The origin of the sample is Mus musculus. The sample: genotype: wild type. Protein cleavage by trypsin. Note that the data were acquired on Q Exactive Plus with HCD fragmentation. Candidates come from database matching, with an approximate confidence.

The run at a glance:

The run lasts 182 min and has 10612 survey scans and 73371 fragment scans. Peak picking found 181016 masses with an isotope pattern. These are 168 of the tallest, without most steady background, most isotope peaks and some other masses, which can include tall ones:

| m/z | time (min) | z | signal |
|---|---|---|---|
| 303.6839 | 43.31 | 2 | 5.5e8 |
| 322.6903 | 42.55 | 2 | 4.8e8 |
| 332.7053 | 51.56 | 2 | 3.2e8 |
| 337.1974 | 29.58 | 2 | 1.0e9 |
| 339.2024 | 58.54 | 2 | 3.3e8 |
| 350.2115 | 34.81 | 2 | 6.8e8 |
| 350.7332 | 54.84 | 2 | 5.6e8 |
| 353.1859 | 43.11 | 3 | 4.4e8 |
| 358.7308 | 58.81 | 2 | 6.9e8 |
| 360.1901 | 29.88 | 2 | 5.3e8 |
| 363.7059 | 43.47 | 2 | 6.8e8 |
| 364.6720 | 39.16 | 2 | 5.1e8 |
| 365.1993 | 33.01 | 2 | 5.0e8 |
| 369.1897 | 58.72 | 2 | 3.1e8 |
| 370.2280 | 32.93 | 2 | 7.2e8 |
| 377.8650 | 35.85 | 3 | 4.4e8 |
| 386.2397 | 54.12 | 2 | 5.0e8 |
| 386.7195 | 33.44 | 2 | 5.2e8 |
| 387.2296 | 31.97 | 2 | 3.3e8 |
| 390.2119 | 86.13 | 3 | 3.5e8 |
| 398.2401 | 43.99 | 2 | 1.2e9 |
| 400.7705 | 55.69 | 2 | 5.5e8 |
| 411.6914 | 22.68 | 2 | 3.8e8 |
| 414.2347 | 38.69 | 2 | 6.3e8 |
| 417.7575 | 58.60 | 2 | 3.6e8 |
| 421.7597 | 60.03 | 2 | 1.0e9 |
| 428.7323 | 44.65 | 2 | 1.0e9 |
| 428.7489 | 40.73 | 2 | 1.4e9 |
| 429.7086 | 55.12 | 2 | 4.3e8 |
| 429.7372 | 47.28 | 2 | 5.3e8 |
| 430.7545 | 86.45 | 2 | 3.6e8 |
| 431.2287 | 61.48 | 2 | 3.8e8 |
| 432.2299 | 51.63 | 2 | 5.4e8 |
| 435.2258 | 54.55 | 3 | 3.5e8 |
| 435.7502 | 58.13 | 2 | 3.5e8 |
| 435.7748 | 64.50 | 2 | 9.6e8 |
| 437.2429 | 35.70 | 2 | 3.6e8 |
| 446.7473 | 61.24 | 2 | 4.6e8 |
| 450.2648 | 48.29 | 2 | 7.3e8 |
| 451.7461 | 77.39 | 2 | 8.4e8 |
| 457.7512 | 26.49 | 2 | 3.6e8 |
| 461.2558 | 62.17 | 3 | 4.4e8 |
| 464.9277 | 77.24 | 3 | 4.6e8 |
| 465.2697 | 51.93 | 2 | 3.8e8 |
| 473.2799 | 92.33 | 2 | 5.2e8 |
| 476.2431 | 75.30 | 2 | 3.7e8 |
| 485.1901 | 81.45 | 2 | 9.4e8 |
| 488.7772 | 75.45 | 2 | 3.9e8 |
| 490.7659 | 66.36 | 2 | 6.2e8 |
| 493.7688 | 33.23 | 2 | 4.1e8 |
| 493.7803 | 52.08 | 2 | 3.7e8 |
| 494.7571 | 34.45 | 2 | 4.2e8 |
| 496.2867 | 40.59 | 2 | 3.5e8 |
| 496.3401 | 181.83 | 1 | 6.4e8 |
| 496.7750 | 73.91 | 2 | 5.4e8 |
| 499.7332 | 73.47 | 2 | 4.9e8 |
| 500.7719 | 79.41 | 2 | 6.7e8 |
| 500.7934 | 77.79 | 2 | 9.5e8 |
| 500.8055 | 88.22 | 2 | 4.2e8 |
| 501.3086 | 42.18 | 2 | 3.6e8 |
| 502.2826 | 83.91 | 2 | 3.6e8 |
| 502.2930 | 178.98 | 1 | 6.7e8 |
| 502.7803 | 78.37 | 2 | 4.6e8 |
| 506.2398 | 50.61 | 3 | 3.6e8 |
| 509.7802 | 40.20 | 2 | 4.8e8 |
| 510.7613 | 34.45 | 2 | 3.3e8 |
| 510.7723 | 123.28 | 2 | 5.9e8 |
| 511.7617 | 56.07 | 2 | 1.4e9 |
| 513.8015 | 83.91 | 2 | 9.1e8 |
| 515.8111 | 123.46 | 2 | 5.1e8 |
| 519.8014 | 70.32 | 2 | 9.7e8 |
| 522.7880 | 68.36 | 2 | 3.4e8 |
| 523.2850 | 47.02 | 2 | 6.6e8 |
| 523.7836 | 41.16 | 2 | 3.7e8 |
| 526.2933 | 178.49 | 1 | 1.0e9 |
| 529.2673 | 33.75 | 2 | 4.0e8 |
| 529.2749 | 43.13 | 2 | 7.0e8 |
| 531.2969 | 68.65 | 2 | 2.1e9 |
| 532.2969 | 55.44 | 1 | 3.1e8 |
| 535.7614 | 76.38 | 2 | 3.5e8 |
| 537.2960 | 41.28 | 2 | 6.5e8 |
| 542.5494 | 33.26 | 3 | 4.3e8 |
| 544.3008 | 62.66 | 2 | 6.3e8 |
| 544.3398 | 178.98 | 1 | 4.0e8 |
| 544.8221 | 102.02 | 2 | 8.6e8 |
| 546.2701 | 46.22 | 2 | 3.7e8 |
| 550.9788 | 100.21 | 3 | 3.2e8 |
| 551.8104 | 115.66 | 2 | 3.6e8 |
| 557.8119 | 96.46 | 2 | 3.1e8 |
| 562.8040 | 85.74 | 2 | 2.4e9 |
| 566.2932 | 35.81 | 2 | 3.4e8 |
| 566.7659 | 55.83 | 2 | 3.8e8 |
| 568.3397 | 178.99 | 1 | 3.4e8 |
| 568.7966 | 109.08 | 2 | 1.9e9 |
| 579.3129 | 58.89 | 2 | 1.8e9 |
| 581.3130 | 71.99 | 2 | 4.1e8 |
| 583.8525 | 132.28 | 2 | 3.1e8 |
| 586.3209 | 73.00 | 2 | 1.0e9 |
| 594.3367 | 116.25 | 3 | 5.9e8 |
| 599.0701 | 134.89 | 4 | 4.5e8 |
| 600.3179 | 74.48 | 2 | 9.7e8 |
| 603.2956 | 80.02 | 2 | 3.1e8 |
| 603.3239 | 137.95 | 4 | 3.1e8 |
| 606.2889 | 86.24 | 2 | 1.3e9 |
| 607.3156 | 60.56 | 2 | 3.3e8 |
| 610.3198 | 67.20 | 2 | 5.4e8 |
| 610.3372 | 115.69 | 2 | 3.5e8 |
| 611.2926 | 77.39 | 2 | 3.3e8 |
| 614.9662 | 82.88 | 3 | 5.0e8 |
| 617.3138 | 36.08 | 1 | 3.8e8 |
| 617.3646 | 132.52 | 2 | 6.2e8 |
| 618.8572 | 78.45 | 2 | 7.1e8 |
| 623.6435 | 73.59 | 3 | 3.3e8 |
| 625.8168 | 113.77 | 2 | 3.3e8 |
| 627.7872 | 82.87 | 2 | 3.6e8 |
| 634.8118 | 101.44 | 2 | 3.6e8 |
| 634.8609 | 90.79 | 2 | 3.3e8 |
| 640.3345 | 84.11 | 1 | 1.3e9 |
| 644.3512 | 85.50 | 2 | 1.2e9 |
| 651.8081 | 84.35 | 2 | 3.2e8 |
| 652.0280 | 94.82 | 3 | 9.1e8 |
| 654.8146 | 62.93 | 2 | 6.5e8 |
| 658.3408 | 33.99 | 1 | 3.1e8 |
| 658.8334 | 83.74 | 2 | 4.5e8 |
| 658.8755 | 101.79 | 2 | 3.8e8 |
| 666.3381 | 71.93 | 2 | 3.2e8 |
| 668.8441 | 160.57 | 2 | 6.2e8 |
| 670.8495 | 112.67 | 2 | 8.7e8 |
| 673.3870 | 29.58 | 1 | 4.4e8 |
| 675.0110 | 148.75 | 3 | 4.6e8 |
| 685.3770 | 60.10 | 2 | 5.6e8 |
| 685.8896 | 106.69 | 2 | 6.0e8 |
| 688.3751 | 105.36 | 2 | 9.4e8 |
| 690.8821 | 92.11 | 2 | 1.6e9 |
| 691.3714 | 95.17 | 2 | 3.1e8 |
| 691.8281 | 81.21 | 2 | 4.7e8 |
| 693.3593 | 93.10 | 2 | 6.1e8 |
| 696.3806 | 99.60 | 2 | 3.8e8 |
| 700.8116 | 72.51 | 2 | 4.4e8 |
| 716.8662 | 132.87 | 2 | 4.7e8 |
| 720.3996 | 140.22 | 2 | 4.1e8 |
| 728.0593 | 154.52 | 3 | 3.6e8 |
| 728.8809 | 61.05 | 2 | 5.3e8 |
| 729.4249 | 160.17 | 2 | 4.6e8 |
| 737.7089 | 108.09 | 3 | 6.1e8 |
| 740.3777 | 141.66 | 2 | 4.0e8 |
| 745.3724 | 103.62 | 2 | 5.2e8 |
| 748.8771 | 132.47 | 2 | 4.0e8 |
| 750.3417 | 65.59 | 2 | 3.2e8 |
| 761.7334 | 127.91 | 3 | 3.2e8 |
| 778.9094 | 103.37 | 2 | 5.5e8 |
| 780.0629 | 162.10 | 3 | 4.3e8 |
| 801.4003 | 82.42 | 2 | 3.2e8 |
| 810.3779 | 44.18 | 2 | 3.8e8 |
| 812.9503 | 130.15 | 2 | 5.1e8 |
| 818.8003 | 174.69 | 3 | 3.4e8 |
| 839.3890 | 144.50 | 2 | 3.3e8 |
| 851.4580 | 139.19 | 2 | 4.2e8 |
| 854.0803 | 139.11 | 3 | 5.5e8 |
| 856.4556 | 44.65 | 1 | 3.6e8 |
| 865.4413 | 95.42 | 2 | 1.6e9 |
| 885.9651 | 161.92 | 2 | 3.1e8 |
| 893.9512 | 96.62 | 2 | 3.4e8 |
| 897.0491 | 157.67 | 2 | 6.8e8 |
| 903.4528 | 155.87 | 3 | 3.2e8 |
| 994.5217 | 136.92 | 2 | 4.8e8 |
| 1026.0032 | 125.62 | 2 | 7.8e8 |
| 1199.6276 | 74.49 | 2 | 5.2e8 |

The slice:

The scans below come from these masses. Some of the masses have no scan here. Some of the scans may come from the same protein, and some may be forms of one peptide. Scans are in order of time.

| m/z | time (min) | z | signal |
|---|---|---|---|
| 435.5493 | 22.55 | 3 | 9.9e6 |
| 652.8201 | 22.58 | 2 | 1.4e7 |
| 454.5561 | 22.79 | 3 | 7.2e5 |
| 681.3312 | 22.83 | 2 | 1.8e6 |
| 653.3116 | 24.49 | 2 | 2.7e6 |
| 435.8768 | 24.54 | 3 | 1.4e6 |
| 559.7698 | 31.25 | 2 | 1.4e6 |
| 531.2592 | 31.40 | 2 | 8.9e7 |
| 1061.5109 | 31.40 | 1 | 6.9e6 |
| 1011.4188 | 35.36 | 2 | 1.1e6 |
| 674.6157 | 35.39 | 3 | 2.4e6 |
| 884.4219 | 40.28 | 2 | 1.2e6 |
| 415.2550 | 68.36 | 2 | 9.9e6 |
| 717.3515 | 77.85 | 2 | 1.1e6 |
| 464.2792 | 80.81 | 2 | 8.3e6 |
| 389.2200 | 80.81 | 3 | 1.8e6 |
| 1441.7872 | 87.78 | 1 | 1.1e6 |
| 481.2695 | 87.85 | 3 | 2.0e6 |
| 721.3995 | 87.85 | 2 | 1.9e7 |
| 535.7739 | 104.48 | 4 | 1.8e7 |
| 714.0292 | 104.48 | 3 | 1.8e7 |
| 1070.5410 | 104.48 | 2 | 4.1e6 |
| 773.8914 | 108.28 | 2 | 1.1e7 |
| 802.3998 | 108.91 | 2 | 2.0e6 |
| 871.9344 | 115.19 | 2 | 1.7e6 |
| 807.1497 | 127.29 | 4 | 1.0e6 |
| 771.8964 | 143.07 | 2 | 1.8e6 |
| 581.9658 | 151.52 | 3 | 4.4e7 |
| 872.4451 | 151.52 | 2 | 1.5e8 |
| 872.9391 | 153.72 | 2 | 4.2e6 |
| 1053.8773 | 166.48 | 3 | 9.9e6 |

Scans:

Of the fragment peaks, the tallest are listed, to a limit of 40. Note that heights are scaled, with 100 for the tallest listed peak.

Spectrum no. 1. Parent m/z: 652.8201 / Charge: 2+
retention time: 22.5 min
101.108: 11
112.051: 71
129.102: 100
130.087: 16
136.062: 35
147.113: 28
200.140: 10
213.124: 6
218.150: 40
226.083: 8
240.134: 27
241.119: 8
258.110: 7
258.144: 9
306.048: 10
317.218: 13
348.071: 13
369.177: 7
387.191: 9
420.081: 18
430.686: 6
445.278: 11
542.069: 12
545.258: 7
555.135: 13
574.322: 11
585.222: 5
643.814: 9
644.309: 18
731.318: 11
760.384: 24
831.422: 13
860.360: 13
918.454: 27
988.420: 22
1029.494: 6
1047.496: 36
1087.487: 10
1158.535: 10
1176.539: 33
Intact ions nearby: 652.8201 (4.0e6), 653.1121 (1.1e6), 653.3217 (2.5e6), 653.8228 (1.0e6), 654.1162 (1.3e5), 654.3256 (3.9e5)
Rank 1: KEESAGEEQVAK
Estimated confidence: 99%
Source protein: Neurofilament light polypeptide (Nefl, P08551)
Peak labels: 129.10: y1-18; 218.15: y2; 1047.50: y10; 1176.54: y11; 147.11: y1; 240.13: b2-18; 918.45: y9; 760.38: y7; 988.42: b9; 644.31: parent-17^2+; 130.09: y1-17; 860.36: b8; 317.22: y3; 831.42: y8; 574.32: y5; 445.28: y4; 101.11: a1; 731.32: b7; 1158.54: b11; 1087.49: b10; 200.14: y2-18; 387.19: b3; 258.14: b2; 643.81: parent-18^2+; 241.12: b2-17; 369.18: b3-18; 545.26: b5; 258.11: int(EQ); 430.69: b8^2+; 1029.49: y10-18

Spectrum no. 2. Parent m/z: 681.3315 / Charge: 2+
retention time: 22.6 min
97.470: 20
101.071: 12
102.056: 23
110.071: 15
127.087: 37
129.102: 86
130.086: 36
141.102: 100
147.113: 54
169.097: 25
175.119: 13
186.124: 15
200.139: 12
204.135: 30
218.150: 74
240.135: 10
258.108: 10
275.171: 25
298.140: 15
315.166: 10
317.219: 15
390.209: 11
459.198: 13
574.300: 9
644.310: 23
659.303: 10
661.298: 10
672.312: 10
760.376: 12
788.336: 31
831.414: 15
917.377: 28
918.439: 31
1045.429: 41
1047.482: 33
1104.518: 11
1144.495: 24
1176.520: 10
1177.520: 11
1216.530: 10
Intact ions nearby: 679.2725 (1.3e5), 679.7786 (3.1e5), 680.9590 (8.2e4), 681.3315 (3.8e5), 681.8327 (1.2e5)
Against scan 1, the neutral mass is about 57.02 Da heavier. The peaks in common include that scan's y1, y2, y3, y7, y8, y9, y10 and y11. Shifted by that mass, divided by the ion's charge: scan 1's b2 to 315.17, b7 to 788.34, b8 to 917.38, b8^2+ to 459.20, b9 to 1045.43.
Rank 1: K(+57.02)EESAGEEQVAK
Estimated confidence: 65%
Could also be: (+57.02)-KEESAGEEQVAK, probability 20%
The fragments leave the site open.
Source protein: Neurofilament light polypeptide (Nefl, P08551)
Peak labels, assuming the first: 129.10: y1-18; 218.15: y2; 147.11: y1; 1045.43: b9; 130.09: y1-17; 1047.48: y10; 788.34: b7; 918.44: y9; 917.38: b8; 1144.50: b10; 102.06: imm E; 317.22: y3; 298.14: b2-17; 831.41: y8; 459.20: b8^2+; 200.14: y2-18; 760.38: y7; 101.07: imm Q; 1177.52: y11 iso1; 258.11: int(EQ); 672.31: parent-18^2+; 1176.52: y11; 659.30: b6; 315.17: b2

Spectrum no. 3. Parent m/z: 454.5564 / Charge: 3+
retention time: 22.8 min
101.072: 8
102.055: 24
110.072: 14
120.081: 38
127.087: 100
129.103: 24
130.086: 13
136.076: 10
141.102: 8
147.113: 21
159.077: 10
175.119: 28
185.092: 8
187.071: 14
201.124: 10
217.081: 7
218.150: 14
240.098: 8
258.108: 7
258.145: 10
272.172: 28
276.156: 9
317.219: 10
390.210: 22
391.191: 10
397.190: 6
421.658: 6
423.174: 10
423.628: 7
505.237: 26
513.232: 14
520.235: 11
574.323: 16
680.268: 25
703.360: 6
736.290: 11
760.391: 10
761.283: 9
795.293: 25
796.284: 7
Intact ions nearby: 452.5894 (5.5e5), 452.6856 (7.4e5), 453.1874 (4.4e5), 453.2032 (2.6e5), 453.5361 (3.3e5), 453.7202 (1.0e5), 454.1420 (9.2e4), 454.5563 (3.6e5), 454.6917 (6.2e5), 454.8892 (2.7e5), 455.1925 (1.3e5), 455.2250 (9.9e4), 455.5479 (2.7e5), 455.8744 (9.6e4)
Rank 1: KEE(+57.02)SAGEEQVAK
Estimated confidence: 40%
Could also be: (+57.02)-KEESAGEEQVAK, probability 20%; K(+57.02)EESAGEEQVAK, probability 5%
The fragments leave the site open.
Source protein: Neurofilament light polypeptide (Nefl, P08551), if the peptide is right
Peak labels, assuming the first: 102.06: imm E; 129.10: y1-18; 147.11: y1; 574.32: y5; 218.15: y2; 513.23: b4-18; 130.09: y1-17; 317.22: y3; 201.12: y2-17; 760.39: y7; 258.15: b2; 101.07: imm Q; 703.36: y6

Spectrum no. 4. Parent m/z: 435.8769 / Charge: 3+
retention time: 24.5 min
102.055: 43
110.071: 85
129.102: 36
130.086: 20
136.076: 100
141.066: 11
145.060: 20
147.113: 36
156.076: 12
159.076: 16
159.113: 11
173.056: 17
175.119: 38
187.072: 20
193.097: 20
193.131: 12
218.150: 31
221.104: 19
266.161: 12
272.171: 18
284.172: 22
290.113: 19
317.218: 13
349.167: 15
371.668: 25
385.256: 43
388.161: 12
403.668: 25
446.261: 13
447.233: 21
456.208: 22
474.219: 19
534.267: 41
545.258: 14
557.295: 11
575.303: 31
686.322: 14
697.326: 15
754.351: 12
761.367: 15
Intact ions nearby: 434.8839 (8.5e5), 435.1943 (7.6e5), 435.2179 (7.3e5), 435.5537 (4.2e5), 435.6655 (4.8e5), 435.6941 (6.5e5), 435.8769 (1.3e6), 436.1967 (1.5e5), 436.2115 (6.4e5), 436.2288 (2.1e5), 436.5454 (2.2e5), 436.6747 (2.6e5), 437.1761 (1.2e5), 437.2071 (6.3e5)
Compared with scan 1, this peptide measures about 0.98 Da heavier. Shared peaks include that scan's b5, y1, y2 and y3. Moved by the same mass: scan 1's y4 to 446.26, y5 to 575.30, y7 to 761.37.
Rank 1: KEESAGEEQ(+0.98)VAK
Estimated confidence: 99%
Source protein: Neurofilament light polypeptide (Nefl, P08551)
Peak labels: 102.06: imm E; 129.10: y1-18; 147.11: y1; 218.15: y2; 575.30: y5; 456.21: b4-18; 130.09: y1-17; 474.22: b4; 761.37: y7; 545.26: b5; 446.26: y4; 317.22: y3; 159.11: y3^2+; 557.30: y5-18

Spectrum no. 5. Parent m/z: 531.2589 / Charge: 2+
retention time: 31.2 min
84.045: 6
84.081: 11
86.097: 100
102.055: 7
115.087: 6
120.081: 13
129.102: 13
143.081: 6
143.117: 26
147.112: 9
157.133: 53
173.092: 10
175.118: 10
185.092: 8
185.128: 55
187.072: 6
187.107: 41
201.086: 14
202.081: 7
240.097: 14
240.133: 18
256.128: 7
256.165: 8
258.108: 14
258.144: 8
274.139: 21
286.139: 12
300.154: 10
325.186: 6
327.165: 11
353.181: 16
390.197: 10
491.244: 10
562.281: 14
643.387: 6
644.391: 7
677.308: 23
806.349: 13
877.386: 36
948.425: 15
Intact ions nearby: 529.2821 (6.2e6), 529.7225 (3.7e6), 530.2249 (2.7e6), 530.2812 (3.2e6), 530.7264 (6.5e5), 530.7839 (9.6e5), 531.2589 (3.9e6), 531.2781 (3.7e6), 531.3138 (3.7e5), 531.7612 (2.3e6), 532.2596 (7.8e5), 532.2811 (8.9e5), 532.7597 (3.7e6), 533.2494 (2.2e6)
Rank 1: LAAEDATNEK
Estimated confidence: 99%
Source protein: Neurofilament light polypeptide (Nefl, P08551)
Peak labels: 86.10: imm L/I; 185.13: b2; 157.13: a2; 877.39: y8; 677.31: y6; 948.43: y9; 562.28: y5; 201.09: int(AE); 806.35: y7; 129.10: y1-18; 84.08: imm K-17; 491.24: y4; 173.09: int(AT); 390.20: y3; 147.11: y1; 258.14: y2-18; 256.17: b3; 102.06: imm E; 143.08: int(AA); 84.05: imm E-18; 115.09: int(AA-28); 187.07: int(DA)

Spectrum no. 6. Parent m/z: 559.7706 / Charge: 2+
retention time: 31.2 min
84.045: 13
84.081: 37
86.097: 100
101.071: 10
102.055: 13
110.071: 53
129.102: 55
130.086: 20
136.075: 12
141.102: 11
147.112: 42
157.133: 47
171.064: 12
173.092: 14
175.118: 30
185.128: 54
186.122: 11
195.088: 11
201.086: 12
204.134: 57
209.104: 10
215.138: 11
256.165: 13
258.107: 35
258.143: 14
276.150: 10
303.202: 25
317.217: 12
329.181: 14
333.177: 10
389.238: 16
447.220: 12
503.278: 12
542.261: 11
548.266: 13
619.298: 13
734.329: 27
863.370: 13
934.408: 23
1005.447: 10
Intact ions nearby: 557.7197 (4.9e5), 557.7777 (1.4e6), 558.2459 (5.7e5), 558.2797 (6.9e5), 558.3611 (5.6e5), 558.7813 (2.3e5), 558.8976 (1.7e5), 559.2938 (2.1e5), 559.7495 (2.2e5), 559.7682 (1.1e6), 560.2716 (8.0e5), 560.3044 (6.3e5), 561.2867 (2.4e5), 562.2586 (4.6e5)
Against scan 5, this peptide measures about 57.02 Da heavier. The peaks in common include that scan's b2, b3 and y1. Shifted by that mass: that scan's y3 to 447.22, y4 to 548.27, y5 to 619.30, y6 to 734.33, y7 to 863.37.
Rank 1: LAAEDATNE(+57.02)K
Estimated confidence: 70%
Source protein: Neurofilament light polypeptide (Nefl, P08551), if the peptide is right
Peak labels: 86.10: imm L/I; 129.10: y1-18; 185.13: b2; 157.13: a2; 147.11: y1; 84.08: imm K-17; 734.33: y6; 934.41: y8; 130.09: y1-17; 173.09: int(AT); 102.06: imm E; 619.30: y5; 548.27: y4; 84.05: imm E-18; 863.37: y7; 256.17: b3; 447.22: y3; 201.09: int(AE); 1005.45: y9; 333.18: y2

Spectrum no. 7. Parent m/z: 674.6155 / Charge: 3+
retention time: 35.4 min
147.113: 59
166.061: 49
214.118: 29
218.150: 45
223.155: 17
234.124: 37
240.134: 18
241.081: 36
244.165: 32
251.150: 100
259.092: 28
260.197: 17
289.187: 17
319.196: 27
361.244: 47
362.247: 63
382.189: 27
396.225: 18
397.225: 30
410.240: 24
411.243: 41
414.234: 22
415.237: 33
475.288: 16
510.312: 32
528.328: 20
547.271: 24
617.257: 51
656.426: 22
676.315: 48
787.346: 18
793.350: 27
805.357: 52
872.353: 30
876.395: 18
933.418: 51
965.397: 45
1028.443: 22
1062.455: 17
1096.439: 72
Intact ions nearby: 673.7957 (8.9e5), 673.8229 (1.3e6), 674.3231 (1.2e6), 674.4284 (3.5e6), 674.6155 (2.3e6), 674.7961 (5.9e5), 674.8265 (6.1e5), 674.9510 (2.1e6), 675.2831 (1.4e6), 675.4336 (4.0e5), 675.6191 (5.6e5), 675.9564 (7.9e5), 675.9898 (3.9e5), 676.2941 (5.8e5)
Rank 1: EKEEGEEEEGAEEEEAAK
Estimated confidence: 99%
Source protein: Neurofilament light polypeptide (Nefl, P08551)
Peak labels: 147.11: y1; 805.36: y7; 933.42: y9; 676.32: y6; 218.15: y2; 547.27: y5; 787.35: y7-18; 876.40: y8; 240.13: b2-18; 289.19: y3; 1062.46: y10

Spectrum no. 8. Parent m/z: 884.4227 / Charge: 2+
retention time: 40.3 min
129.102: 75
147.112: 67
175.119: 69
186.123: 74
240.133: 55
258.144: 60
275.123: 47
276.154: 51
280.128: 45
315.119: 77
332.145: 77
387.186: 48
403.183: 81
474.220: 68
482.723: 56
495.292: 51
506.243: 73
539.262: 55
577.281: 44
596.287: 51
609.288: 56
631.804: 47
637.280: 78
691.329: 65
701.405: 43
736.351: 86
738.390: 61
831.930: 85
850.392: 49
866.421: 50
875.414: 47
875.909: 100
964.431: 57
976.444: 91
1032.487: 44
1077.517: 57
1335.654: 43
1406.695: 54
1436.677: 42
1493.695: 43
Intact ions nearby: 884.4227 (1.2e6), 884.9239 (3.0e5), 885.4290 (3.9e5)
Rank 1: HH(+57.02)AAYVNNLNATEEK
Estimated confidence: 40%
Could also be: H(+57.02)HAAYVNNLNATEEK, probability 30%; (+57.02)-HHAAYVNNLNATEEK, probability 5%
The fragments leave the site open.
Source protein: Superoxide dismutase [Mn], mitochondrial (Sod2, P09671), if the peptide is right
Peak labels, assuming the first: 875.91: parent-17^2+; 736.35: b6; 403.18: b3; 637.28: b5; 332.15: b2; 129.10: y1-18; 506.24: y4; 474.22: b4; 147.11: y1; 691.33: y6; 258.14: y2-18; 964.43: b8; 1077.52: b9; 609.29: a5; 482.72: b8^2+; 539.26: b9^2+; 596.29: b10^2+; 276.15: y2; 850.39: b7; 387.19: y3-18; 875.41: parent-18^2+; 631.80: b11^2+; 1032.49: y9; 577.28: y5; 1436.68: y13

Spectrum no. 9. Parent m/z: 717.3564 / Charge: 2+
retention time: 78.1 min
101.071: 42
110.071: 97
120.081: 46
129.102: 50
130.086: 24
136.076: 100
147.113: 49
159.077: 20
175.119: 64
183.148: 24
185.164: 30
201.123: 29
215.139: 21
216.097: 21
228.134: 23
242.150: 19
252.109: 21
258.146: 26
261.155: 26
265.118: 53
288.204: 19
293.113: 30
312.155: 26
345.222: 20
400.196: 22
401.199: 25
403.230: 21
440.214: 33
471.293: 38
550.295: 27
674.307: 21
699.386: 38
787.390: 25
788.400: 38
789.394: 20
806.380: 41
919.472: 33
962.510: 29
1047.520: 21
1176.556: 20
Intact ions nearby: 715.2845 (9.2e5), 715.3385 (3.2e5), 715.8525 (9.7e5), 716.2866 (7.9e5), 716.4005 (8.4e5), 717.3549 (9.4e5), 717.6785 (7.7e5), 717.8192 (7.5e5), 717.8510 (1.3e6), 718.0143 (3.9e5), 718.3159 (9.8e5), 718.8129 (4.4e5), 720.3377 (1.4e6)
Rank 1: SAVEQLC(+57.02)LAESAR
Estimated confidence: 99%
Source protein: Pleckstrin homology domain containing, family A member 5 (Plekha5, E9Q6H8)
Peak labels: 175.12: y1; 101.07: imm Q; 806.38: y7; 919.47: y8; 258.15: b3; 1047.52: y9; 1176.56: y10; 159.08: b2

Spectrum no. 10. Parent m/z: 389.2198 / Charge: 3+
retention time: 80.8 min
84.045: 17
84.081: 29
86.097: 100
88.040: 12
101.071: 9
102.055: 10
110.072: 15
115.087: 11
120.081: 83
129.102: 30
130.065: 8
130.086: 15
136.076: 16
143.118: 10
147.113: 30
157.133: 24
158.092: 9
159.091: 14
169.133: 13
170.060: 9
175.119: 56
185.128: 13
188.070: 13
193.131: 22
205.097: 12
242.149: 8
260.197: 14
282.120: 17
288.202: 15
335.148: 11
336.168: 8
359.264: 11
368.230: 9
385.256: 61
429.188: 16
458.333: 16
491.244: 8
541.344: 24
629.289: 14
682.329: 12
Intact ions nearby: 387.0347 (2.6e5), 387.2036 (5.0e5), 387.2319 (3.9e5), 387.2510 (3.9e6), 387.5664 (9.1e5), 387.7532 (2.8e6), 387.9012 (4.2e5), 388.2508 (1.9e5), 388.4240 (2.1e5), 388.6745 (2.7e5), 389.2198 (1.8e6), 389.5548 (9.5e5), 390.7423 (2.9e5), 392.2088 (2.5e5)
Rank 1: GSHFPVGVPLR
Estimated confidence: 99%
Source protein: Pleckstrin homology domain containing, family A member 5 (Plekha5, E9Q6H8)
Peak labels: 86.10: imm L/I; 120.08: imm F; 385.26: y3; 175.12: y1; 541.34: y5; 193.13: y3^2+; 282.12: b3; 429.19: b4; 288.20: y2; 110.07: imm H; 682.33: b7; 158.09: y1-17; 368.23: y3-17

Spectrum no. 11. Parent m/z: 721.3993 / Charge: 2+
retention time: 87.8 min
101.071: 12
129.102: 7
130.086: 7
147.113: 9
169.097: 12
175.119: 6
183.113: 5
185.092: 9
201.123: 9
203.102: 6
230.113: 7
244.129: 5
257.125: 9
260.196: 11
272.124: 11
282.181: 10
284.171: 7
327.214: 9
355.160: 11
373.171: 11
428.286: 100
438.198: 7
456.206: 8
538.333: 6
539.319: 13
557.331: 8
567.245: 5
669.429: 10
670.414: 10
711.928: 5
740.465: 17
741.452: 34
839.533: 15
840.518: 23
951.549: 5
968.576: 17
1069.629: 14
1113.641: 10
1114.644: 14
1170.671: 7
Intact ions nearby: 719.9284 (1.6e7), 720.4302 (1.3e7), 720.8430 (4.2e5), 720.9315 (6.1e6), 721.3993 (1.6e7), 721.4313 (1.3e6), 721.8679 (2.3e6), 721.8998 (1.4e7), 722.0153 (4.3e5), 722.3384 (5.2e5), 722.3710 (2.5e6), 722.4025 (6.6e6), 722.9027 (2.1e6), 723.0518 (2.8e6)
Rank 1: GDVTTQVALQ(+0.98)PALK
Estimated confidence: 85%
Could also be: GDVTTQ(+0.98)VALQPALK, probability 10%
The fragments leave the site open.
Source protein: Superoxide dismutase [Mn], mitochondrial (Sod2, P09671)
Peak labels, assuming the first: 428.29: y4; 741.45: y7; 840.52: y8; 968.58: y9; 1069.63: y10; 101.07: imm Q; 169.10: int(PA); 355.16: b4-18; 272.12: b3; 260.20: y2; 373.17: b4; 282.18: int(PAL); 670.41: y6; 201.12: int(VT); 147.11: y1; 185.09: int(TT-18); 456.21: b5-18; 557.33: y5; 130.09: y1-17; 230.11: int(TQ); 129.10: y1-18; 1170.67: y11; 203.10: int(TT); 951.55: y9-17; 183.11: int(VT-18); 244.13: a3

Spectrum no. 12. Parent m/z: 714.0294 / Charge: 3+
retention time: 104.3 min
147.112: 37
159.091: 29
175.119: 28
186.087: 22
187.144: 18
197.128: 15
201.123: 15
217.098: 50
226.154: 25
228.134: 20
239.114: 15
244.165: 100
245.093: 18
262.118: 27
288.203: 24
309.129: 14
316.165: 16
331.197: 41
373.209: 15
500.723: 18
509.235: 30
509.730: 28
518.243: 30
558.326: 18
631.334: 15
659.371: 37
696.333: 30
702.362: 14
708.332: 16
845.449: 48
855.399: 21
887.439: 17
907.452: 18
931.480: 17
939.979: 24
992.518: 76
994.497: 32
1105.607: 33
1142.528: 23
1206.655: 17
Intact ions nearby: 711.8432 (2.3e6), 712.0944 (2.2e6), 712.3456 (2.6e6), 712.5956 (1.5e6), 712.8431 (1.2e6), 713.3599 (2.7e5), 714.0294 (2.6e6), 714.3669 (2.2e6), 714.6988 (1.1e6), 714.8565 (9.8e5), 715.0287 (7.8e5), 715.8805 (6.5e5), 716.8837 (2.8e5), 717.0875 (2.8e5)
Rank 1: FNGGGHINHTIFWTNLSPK
Estimated confidence: 99%
Source protein: Superoxide dismutase [Mn], mitochondrial (Sod2, P09671)
Peak labels: 244.17: y2; 992.52: y8; 845.45: y7; 331.20: y3; 659.37: y6; 147.11: y1; 1105.61: y9; 509.24: b10-18^2+; 518.24: b10^2+; 159.09: imm W; 509.73: b10-17^2+; 262.12: b2; 226.15: y2-18; 939.98: y17^2+; 228.13: int(IN); 558.33: y5; 245.09: b2-17; 1206.66: y10; 201.12: int(LS); 239.11: int(HT); 309.13: int(GGGH)

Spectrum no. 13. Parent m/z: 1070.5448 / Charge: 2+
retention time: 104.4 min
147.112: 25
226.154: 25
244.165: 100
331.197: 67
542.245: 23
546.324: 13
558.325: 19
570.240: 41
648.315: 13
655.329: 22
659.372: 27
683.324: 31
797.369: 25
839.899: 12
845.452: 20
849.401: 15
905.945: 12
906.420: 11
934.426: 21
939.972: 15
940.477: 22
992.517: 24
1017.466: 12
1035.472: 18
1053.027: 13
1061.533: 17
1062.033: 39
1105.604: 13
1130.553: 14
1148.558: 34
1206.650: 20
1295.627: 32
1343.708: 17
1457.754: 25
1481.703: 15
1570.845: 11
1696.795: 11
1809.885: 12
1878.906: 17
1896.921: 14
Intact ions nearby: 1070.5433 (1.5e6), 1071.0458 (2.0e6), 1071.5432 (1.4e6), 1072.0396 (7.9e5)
Same neutral mass as scan 12, at another charge and at about the same time. The peaks in common include that scan's y2, y3, y5, y6, y7, y8, y9 and y10.
Rank 1: FNGGGHINHTIFWTNLSPK
Estimated confidence: 99%
Source protein: Superoxide dismutase [Mn], mitochondrial (Sod2, P09671)
Peak labels: 244.17: y2; 331.20: y3; 570.24: b6; 1062.03: parent-17^2+; 1148.56: b11; 1295.63: b12; 683.32: b7; 659.37: y6; 1457.75: y12; 147.11: y1; 797.37: b8; 226.15: y2-18; 992.52: y8; 542.25: a6; 655.33: a7; 934.43: b9; 1206.65: y10; 845.45: y7; 558.33: y5; 1035.47: b10; 1061.53: parent-18^2+; 1878.91: b17-18; 1343.71: y11; 1481.70: b13; 1130.55: b11-18; 1896.92: b17; 648.32: b12^2+; 1105.60: y9; 1809.89: b16; 1017.47: b10-18; 839.90: b15-18^2+; 1570.85: y13; 1696.80: b15

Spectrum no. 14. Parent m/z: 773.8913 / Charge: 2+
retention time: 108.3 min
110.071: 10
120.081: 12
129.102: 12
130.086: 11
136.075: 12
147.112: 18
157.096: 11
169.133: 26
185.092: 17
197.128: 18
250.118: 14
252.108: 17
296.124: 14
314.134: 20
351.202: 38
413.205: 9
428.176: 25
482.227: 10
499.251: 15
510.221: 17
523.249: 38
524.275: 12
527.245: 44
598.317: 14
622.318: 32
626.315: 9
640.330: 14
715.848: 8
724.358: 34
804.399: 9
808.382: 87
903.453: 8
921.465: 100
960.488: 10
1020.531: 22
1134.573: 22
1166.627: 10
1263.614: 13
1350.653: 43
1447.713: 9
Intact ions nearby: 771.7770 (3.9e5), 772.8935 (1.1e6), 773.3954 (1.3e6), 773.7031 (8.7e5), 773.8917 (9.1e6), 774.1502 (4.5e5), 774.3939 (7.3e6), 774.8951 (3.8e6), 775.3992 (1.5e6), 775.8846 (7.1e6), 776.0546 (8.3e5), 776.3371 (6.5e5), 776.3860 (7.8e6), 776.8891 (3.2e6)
Rank 1: VPSENVLGEVGDGFK
Estimated confidence: 99%
Source protein: Very long-chain specific acyl-CoA dehydrogenase, mitochondrial (Acadvl, P50544)
Peak labels: 921.47: y9; 808.38: y8; 527.25: b5; 1350.65: y13; 351.20: y3; 523.25: y5; 724.36: y14^2+; 622.32: y6; 169.13: a2; 428.18: int(PSEN); 1134.57: y11; 1020.53: y10; 314.13: int(PSE); 197.13: b2; 147.11: y1; 510.22: b5-17; 185.09: int(PS); 499.25: a5; 598.32: a6; 640.33: int(PSENVL); 296.12: int(PSE-18); 1263.61: y12; 120.08: imm F; 129.10: y1-18; 130.09: y1-17; 157.10: int(VG); 1447.71: y14; 626.32: b6; 413.21: b4; 903.45: y9-18; 715.85: y14-17^2+

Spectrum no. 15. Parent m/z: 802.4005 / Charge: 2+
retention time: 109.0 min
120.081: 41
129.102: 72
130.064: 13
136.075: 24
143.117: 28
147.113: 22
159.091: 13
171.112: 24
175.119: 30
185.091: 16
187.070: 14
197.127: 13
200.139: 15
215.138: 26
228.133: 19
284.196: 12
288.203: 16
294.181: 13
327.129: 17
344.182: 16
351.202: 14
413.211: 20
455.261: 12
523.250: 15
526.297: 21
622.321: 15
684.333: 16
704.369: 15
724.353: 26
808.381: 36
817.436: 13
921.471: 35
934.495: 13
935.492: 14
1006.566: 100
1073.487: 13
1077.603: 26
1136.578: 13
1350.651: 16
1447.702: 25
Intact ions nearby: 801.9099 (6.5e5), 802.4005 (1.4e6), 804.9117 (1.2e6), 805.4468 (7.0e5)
Compared with scan 14, this peptide measures about 57.02 Da heavier. Recurring here: that scan's y3, y5, y6, y8, y9, y13, y14 and y14^2+.
Rank 1: (+57.02)-VPSENVLGEVGDGFK
Estimated confidence: 90%
Source protein: Very long-chain specific acyl-CoA dehydrogenase, mitochondrial (Acadvl, P50544)
Peak labels: 129.10: a1; 120.08: imm F; 808.38: y8; 921.47: y9; 724.35: y14^2+; 1447.70: y14; 147.11: y1; 1350.65: y13; 622.32: y6; 523.25: y5; 351.20: y3; 294.18: y2

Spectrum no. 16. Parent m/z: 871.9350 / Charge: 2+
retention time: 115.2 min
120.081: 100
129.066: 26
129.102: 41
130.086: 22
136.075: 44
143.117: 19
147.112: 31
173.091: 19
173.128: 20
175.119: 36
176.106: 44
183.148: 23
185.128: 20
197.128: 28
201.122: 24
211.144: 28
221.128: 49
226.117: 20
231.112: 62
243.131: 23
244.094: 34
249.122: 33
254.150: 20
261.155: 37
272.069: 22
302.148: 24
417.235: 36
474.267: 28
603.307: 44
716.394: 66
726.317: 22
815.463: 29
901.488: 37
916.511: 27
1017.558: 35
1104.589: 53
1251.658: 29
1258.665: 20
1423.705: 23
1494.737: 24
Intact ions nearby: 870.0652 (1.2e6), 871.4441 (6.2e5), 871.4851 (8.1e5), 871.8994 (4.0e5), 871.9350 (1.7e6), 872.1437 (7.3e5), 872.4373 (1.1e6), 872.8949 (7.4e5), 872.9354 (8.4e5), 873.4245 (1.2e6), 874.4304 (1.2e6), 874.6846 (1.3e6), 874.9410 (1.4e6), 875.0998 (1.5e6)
Rank 1: FTAGDFSTTVIQ(+0.98)NVNK
Estimated confidence: 98%
Source protein: V-type proton ATPase subunit D (Atp6v1d, P57746)
Peak labels: 120.08: imm F; 716.39: y6; 231.11: b2-18; 1104.59: y10; 221.13: a2; 603.31: y5; 129.10: y1-18; 261.16: y2; 1017.56: y9; 244.09: int(Q(+0.98)N); 249.12: b2; 147.11: y1; 1251.66: y11; 815.46: y7; 474.27: y4; 916.51: y8; 129.07: int(AG); 302.15: b3-18; 1494.74: y14; 201.12: int(TV); 1423.71: y13; 243.13: int(IQ(+0.98)); 130.09: y1-17; 173.13: int(TV-28); 173.09: int(TA)

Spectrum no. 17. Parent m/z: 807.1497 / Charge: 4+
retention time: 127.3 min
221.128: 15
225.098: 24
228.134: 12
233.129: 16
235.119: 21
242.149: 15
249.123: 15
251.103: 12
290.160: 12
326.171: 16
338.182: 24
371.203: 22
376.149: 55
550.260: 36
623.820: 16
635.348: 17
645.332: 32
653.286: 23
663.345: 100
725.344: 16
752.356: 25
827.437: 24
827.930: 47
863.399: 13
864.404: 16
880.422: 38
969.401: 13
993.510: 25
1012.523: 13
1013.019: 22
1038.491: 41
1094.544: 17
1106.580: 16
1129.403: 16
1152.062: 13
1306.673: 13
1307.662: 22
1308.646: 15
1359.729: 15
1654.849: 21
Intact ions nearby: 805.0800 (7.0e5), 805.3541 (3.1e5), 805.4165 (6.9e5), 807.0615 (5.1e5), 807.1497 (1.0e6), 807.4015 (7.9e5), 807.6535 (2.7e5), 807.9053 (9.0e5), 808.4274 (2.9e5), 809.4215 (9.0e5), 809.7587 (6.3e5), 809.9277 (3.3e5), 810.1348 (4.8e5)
Rank 1: HSLPDLPYDYGALEPHINAQIMQ(+0.98)LHHSK
Estimated confidence: 30%
Could also be: HSLPDLPYDYGALEPHINAQ(+0.98)IMQLHHSK, probability 25%; HSLPDLPYDYGALEPHIN(+0.98)AQIMQLHHSK, probability 25%
The fragments leave the site open.
Source protein: Superoxide dismutase [Mn], mitochondrial (Sod2, P09671), if the peptide is right
Peak labels, assuming the first: 663.35: b6; 376.15: int(PYD); 827.93: y14^2+; 1038.49: b9; 550.26: b5; 645.33: b6-18; 338.18: b3; 225.10: b2; 1013.02: y18^2+; 371.20: y3; 1307.66: y11; 1654.85: y14; 235.12: int(PH); 1094.54: y19^2+; 635.35: a6; 326.17: int(LPD); 864.40: y7-17; 242.15: int(QI); 1152.06: y20^2+; 228.13: int(IN)

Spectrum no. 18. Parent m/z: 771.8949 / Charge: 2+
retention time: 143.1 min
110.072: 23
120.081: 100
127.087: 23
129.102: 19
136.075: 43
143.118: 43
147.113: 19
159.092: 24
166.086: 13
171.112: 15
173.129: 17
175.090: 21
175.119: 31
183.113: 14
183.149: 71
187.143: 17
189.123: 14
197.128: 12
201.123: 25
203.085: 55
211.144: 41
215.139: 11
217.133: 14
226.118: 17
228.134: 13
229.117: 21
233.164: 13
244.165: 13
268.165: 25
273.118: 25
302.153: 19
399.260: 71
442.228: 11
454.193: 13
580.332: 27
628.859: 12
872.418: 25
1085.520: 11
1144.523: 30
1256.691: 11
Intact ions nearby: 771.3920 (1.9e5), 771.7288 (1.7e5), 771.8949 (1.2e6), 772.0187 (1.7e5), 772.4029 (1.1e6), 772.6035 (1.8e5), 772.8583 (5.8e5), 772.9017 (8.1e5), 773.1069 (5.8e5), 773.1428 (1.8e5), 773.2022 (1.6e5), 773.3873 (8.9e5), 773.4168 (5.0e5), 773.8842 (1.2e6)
Rank 1: AMVEN(+0.98)GGLVTGNPLGI
Estimated confidence: 75%
Source protein: Very long-chain specific acyl-CoA dehydrogenase, mitochondrial (Acadvl, P50544), if the peptide is right
Peak labels: 399.26: y4; 203.09: b2; 1144.52: b12; 273.12: int(TGN); 872.42: b9; 268.17: int(PLG); 175.09: a2; 302.15: b3; 171.11: y2-18; 189.12: y2; 228.13: int(GGL)

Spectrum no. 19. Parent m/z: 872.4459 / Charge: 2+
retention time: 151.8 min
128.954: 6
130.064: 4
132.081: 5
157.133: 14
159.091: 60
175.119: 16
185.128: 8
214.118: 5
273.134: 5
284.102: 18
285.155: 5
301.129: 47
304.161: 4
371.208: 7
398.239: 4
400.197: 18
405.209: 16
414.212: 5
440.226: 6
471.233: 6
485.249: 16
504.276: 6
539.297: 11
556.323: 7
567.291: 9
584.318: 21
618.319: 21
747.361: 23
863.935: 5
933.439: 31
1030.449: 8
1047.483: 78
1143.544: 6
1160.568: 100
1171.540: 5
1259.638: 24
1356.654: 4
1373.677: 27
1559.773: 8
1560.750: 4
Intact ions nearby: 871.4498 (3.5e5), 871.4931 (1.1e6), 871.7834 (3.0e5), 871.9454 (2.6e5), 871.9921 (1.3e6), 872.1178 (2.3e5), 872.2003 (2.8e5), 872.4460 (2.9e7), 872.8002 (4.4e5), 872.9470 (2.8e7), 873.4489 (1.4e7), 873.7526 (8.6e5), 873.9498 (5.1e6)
Rank 1: AIWNVINWENVTER
Estimated confidence: 99%
Source protein: Superoxide dismutase [Mn], mitochondrial (Sod2, P09671)
Peak labels: 1160.57: y9; 1047.48: y8; 159.09: imm W; 301.13: int(WN); 933.44: y7; 1373.68: y11; 1259.64: y10; 747.36: y6; 618.32: y5; 584.32: b5; 400.20: int(WNV); 485.25: b4; 175.12: y1; 405.21: y3; 157.13: a2; 567.29: b5-17; 1030.45: y8-17; 185.13: b2; 556.32: a5; 371.21: b3; 1143.54: y9-17; 504.28: y4; 214.12: int(NV); 863.94: parent-17^2+; 273.13: int(WN-28); 414.21: int(IWN); 304.16: y2; 1356.65: y11-17

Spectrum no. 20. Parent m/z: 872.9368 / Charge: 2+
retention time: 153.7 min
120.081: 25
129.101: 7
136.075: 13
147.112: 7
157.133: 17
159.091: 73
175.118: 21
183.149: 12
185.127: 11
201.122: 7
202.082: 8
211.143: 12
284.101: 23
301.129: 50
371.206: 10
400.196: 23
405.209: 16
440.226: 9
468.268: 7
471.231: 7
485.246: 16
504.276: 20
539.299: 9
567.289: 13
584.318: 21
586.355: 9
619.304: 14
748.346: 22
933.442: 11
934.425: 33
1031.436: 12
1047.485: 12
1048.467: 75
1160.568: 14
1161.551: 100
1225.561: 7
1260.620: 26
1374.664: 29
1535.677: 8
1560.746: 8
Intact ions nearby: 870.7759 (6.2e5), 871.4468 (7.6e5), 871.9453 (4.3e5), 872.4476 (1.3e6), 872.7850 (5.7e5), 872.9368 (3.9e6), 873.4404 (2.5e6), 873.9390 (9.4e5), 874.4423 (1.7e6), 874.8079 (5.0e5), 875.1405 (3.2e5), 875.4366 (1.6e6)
Compared with scan 19, the neutral mass is about 0.98 Da heavier. The peaks in common include that scan's b2, b3, b4, b5, y1, y3 and y4. Moved by the same mass: that scan's y5 to 619.30, y6 to 748.35, y7 to 934.43, y8 to 1048.47, y9 to 1161.55.
Rank 1: AIWNVINWEN(+0.98)VTER
Estimated confidence: 99%
Source protein: Superoxide dismutase [Mn], mitochondrial (Sod2, P09671)
Peak labels: 1161.55: y9; 1048.47: y8; 159.09: imm W; 301.13: int(WN); 934.43: y7; 1374.66: y11; 1260.62: y10; 400.20: int(WNV); 748.35: y6; 584.32: b5; 175.12: y1; 504.28: y4; 157.13: a2; 485.25: b4; 405.21: y3; 619.30: y5; 567.29: b5-17; 1031.44: y8-17; 185.13: b2; 371.21: b3; 1560.75: y12; 201.12: int(VT)

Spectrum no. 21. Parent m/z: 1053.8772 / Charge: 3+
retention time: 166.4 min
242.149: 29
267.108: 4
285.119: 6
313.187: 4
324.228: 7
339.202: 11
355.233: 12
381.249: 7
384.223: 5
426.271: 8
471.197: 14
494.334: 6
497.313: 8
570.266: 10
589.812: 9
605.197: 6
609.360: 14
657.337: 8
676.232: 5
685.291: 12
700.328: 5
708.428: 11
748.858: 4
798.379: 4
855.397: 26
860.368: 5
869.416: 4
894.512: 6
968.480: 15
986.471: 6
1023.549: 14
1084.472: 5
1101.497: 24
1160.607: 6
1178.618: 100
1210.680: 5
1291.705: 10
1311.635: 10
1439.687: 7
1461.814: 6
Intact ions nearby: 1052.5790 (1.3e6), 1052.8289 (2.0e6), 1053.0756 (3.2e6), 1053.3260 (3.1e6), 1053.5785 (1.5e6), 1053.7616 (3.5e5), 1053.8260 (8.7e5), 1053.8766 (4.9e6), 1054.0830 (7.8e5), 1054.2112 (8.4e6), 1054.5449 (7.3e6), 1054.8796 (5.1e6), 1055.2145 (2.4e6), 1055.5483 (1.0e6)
Rank 1: LQIAAC(+57.02)SNQDPLQGTTGLIPLLGIDVWEH
Estimated confidence: 99%
Source protein: Superoxide dismutase [Mn], mitochondrial (Sod2, P09671)
Peak labels: 1178.62: y10; 242.15: b2; 855.40: y7; 1101.50: b10; 968.48: y8; 609.36: int(PLLGID); 471.20: y3; 685.29: y5; 355.23: b3; 339.20: int(PLQ); 1291.71: y11; 570.27: y4; 1311.64: b12; 589.81: y10^2+; 657.34: b6; 497.31: b5; 426.27: b4; 324.23: int(LIP); 1439.69: b13; 381.25: int(GLIP); 986.47: b9; 1160.61: y10-18; 285.12: y2; 1461.81: y13; 494.33: int(PLLGI); 384.22: int(QIAA); 1084.47: b10-17; 267.11: y2-18; 798.38: y6; 313.19: int(QIA)

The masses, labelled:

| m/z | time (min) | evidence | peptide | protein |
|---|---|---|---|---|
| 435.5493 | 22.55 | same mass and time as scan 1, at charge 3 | KEESAGEEQVAK | Nefl |
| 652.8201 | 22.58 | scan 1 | KEESAGEEQVAK | Nefl |
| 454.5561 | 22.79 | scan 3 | KEE(+57.02)SAGEEQVAK (only a guess) | Nefl, if the peptide is right |
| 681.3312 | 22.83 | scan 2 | K(+57.02)EESAGEEQVAK (site uncertain) | Nefl |
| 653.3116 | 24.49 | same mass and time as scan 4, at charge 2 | KEESAGEEQ(+0.98)VAK | Nefl |
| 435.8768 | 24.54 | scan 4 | KEESAGEEQ(+0.98)VAK | Nefl |
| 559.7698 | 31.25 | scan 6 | LAAEDATNE(+57.02)K (uncertain) | Nefl, if the peptide is right |
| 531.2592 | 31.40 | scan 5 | LAAEDATNEK | Nefl |
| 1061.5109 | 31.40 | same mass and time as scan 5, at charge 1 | LAAEDATNEK | Nefl |
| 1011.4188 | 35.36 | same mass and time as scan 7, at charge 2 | EKEEGEEEEGAEEEEAAK | Nefl |
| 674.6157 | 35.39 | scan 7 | EKEEGEEEEGAEEEEAAK | Nefl |
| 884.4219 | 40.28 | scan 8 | HH(+57.02)AAYVNNLNATEEK (only a guess) | Sod2, if the peptide is right |
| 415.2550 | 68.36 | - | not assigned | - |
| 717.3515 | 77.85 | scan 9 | SAVEQLC(+57.02)LAESAR | Plekha5 |
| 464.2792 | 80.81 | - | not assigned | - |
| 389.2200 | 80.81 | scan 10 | GSHFPVGVPLR | Plekha5 |
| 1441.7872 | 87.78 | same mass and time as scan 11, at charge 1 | GDVTTQVALQ(+0.98)PALK (site uncertain) | Sod2 |
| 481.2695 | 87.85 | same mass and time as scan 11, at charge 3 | GDVTTQVALQ(+0.98)PALK (site uncertain) | Sod2 |
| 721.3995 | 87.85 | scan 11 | GDVTTQVALQ(+0.98)PALK (site uncertain) | Sod2 |
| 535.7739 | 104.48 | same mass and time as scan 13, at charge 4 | FNGGGHINHTIFWTNLSPK | Sod2 |
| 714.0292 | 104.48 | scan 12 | FNGGGHINHTIFWTNLSPK | Sod2 |
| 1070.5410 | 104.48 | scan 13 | FNGGGHINHTIFWTNLSPK | Sod2 |
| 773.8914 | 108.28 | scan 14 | VPSENVLGEVGDGFK | Acadvl |
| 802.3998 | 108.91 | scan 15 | (+57.02)-VPSENVLGEVGDGFK | Acadvl |
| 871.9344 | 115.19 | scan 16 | FTAGDFSTTVIQ(+0.98)NVNK | Atp6v1d |
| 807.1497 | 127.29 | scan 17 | HSLPDLPYDYGALEPHINAQIMQ(+0.98)LHHSK (only a guess) | Sod2, if the peptide is right |
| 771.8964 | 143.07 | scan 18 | AMVEN(+0.98)GGLVTGNPLGI (uncertain) | Acadvl, if the peptide is right |
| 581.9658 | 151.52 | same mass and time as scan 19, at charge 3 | AIWNVINWENVTER | Sod2 |
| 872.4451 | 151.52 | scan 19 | AIWNVINWENVTER | Sod2 |
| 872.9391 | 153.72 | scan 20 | AIWNVINWEN(+0.98)VTER | Sod2 |
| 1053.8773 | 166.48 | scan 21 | LQIAAC(+57.02)SNQDPLQGTTGLIPLLGIDVWEH | Sod2 |

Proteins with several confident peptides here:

- Scans 1, 2, 4, 5 and 7: 3 peptides of Neurofilament light polypeptide (Nefl, P08551). These scans cover residues 148-157, 483-500 and 529-540 of its 543 residues. Scans 3 and 6 may belong here too.
- Scans 9 and 10: 2 peptides of Pleckstrin homology domain containing, family A member 5 (Plekha5, E9Q6H8). These scans cover residues 1007-1017 and 1050-1062 of its 1269 residues.
- Scans 11, 12, 13, 19, 20 and 21: 4 peptides of Superoxide dismutase [Mn], mitochondrial (Sod2, P09671). These scans cover residues 76-108, 159-187 and 203-216 of its 222 residues. Scans 8 and 17 may belong here too.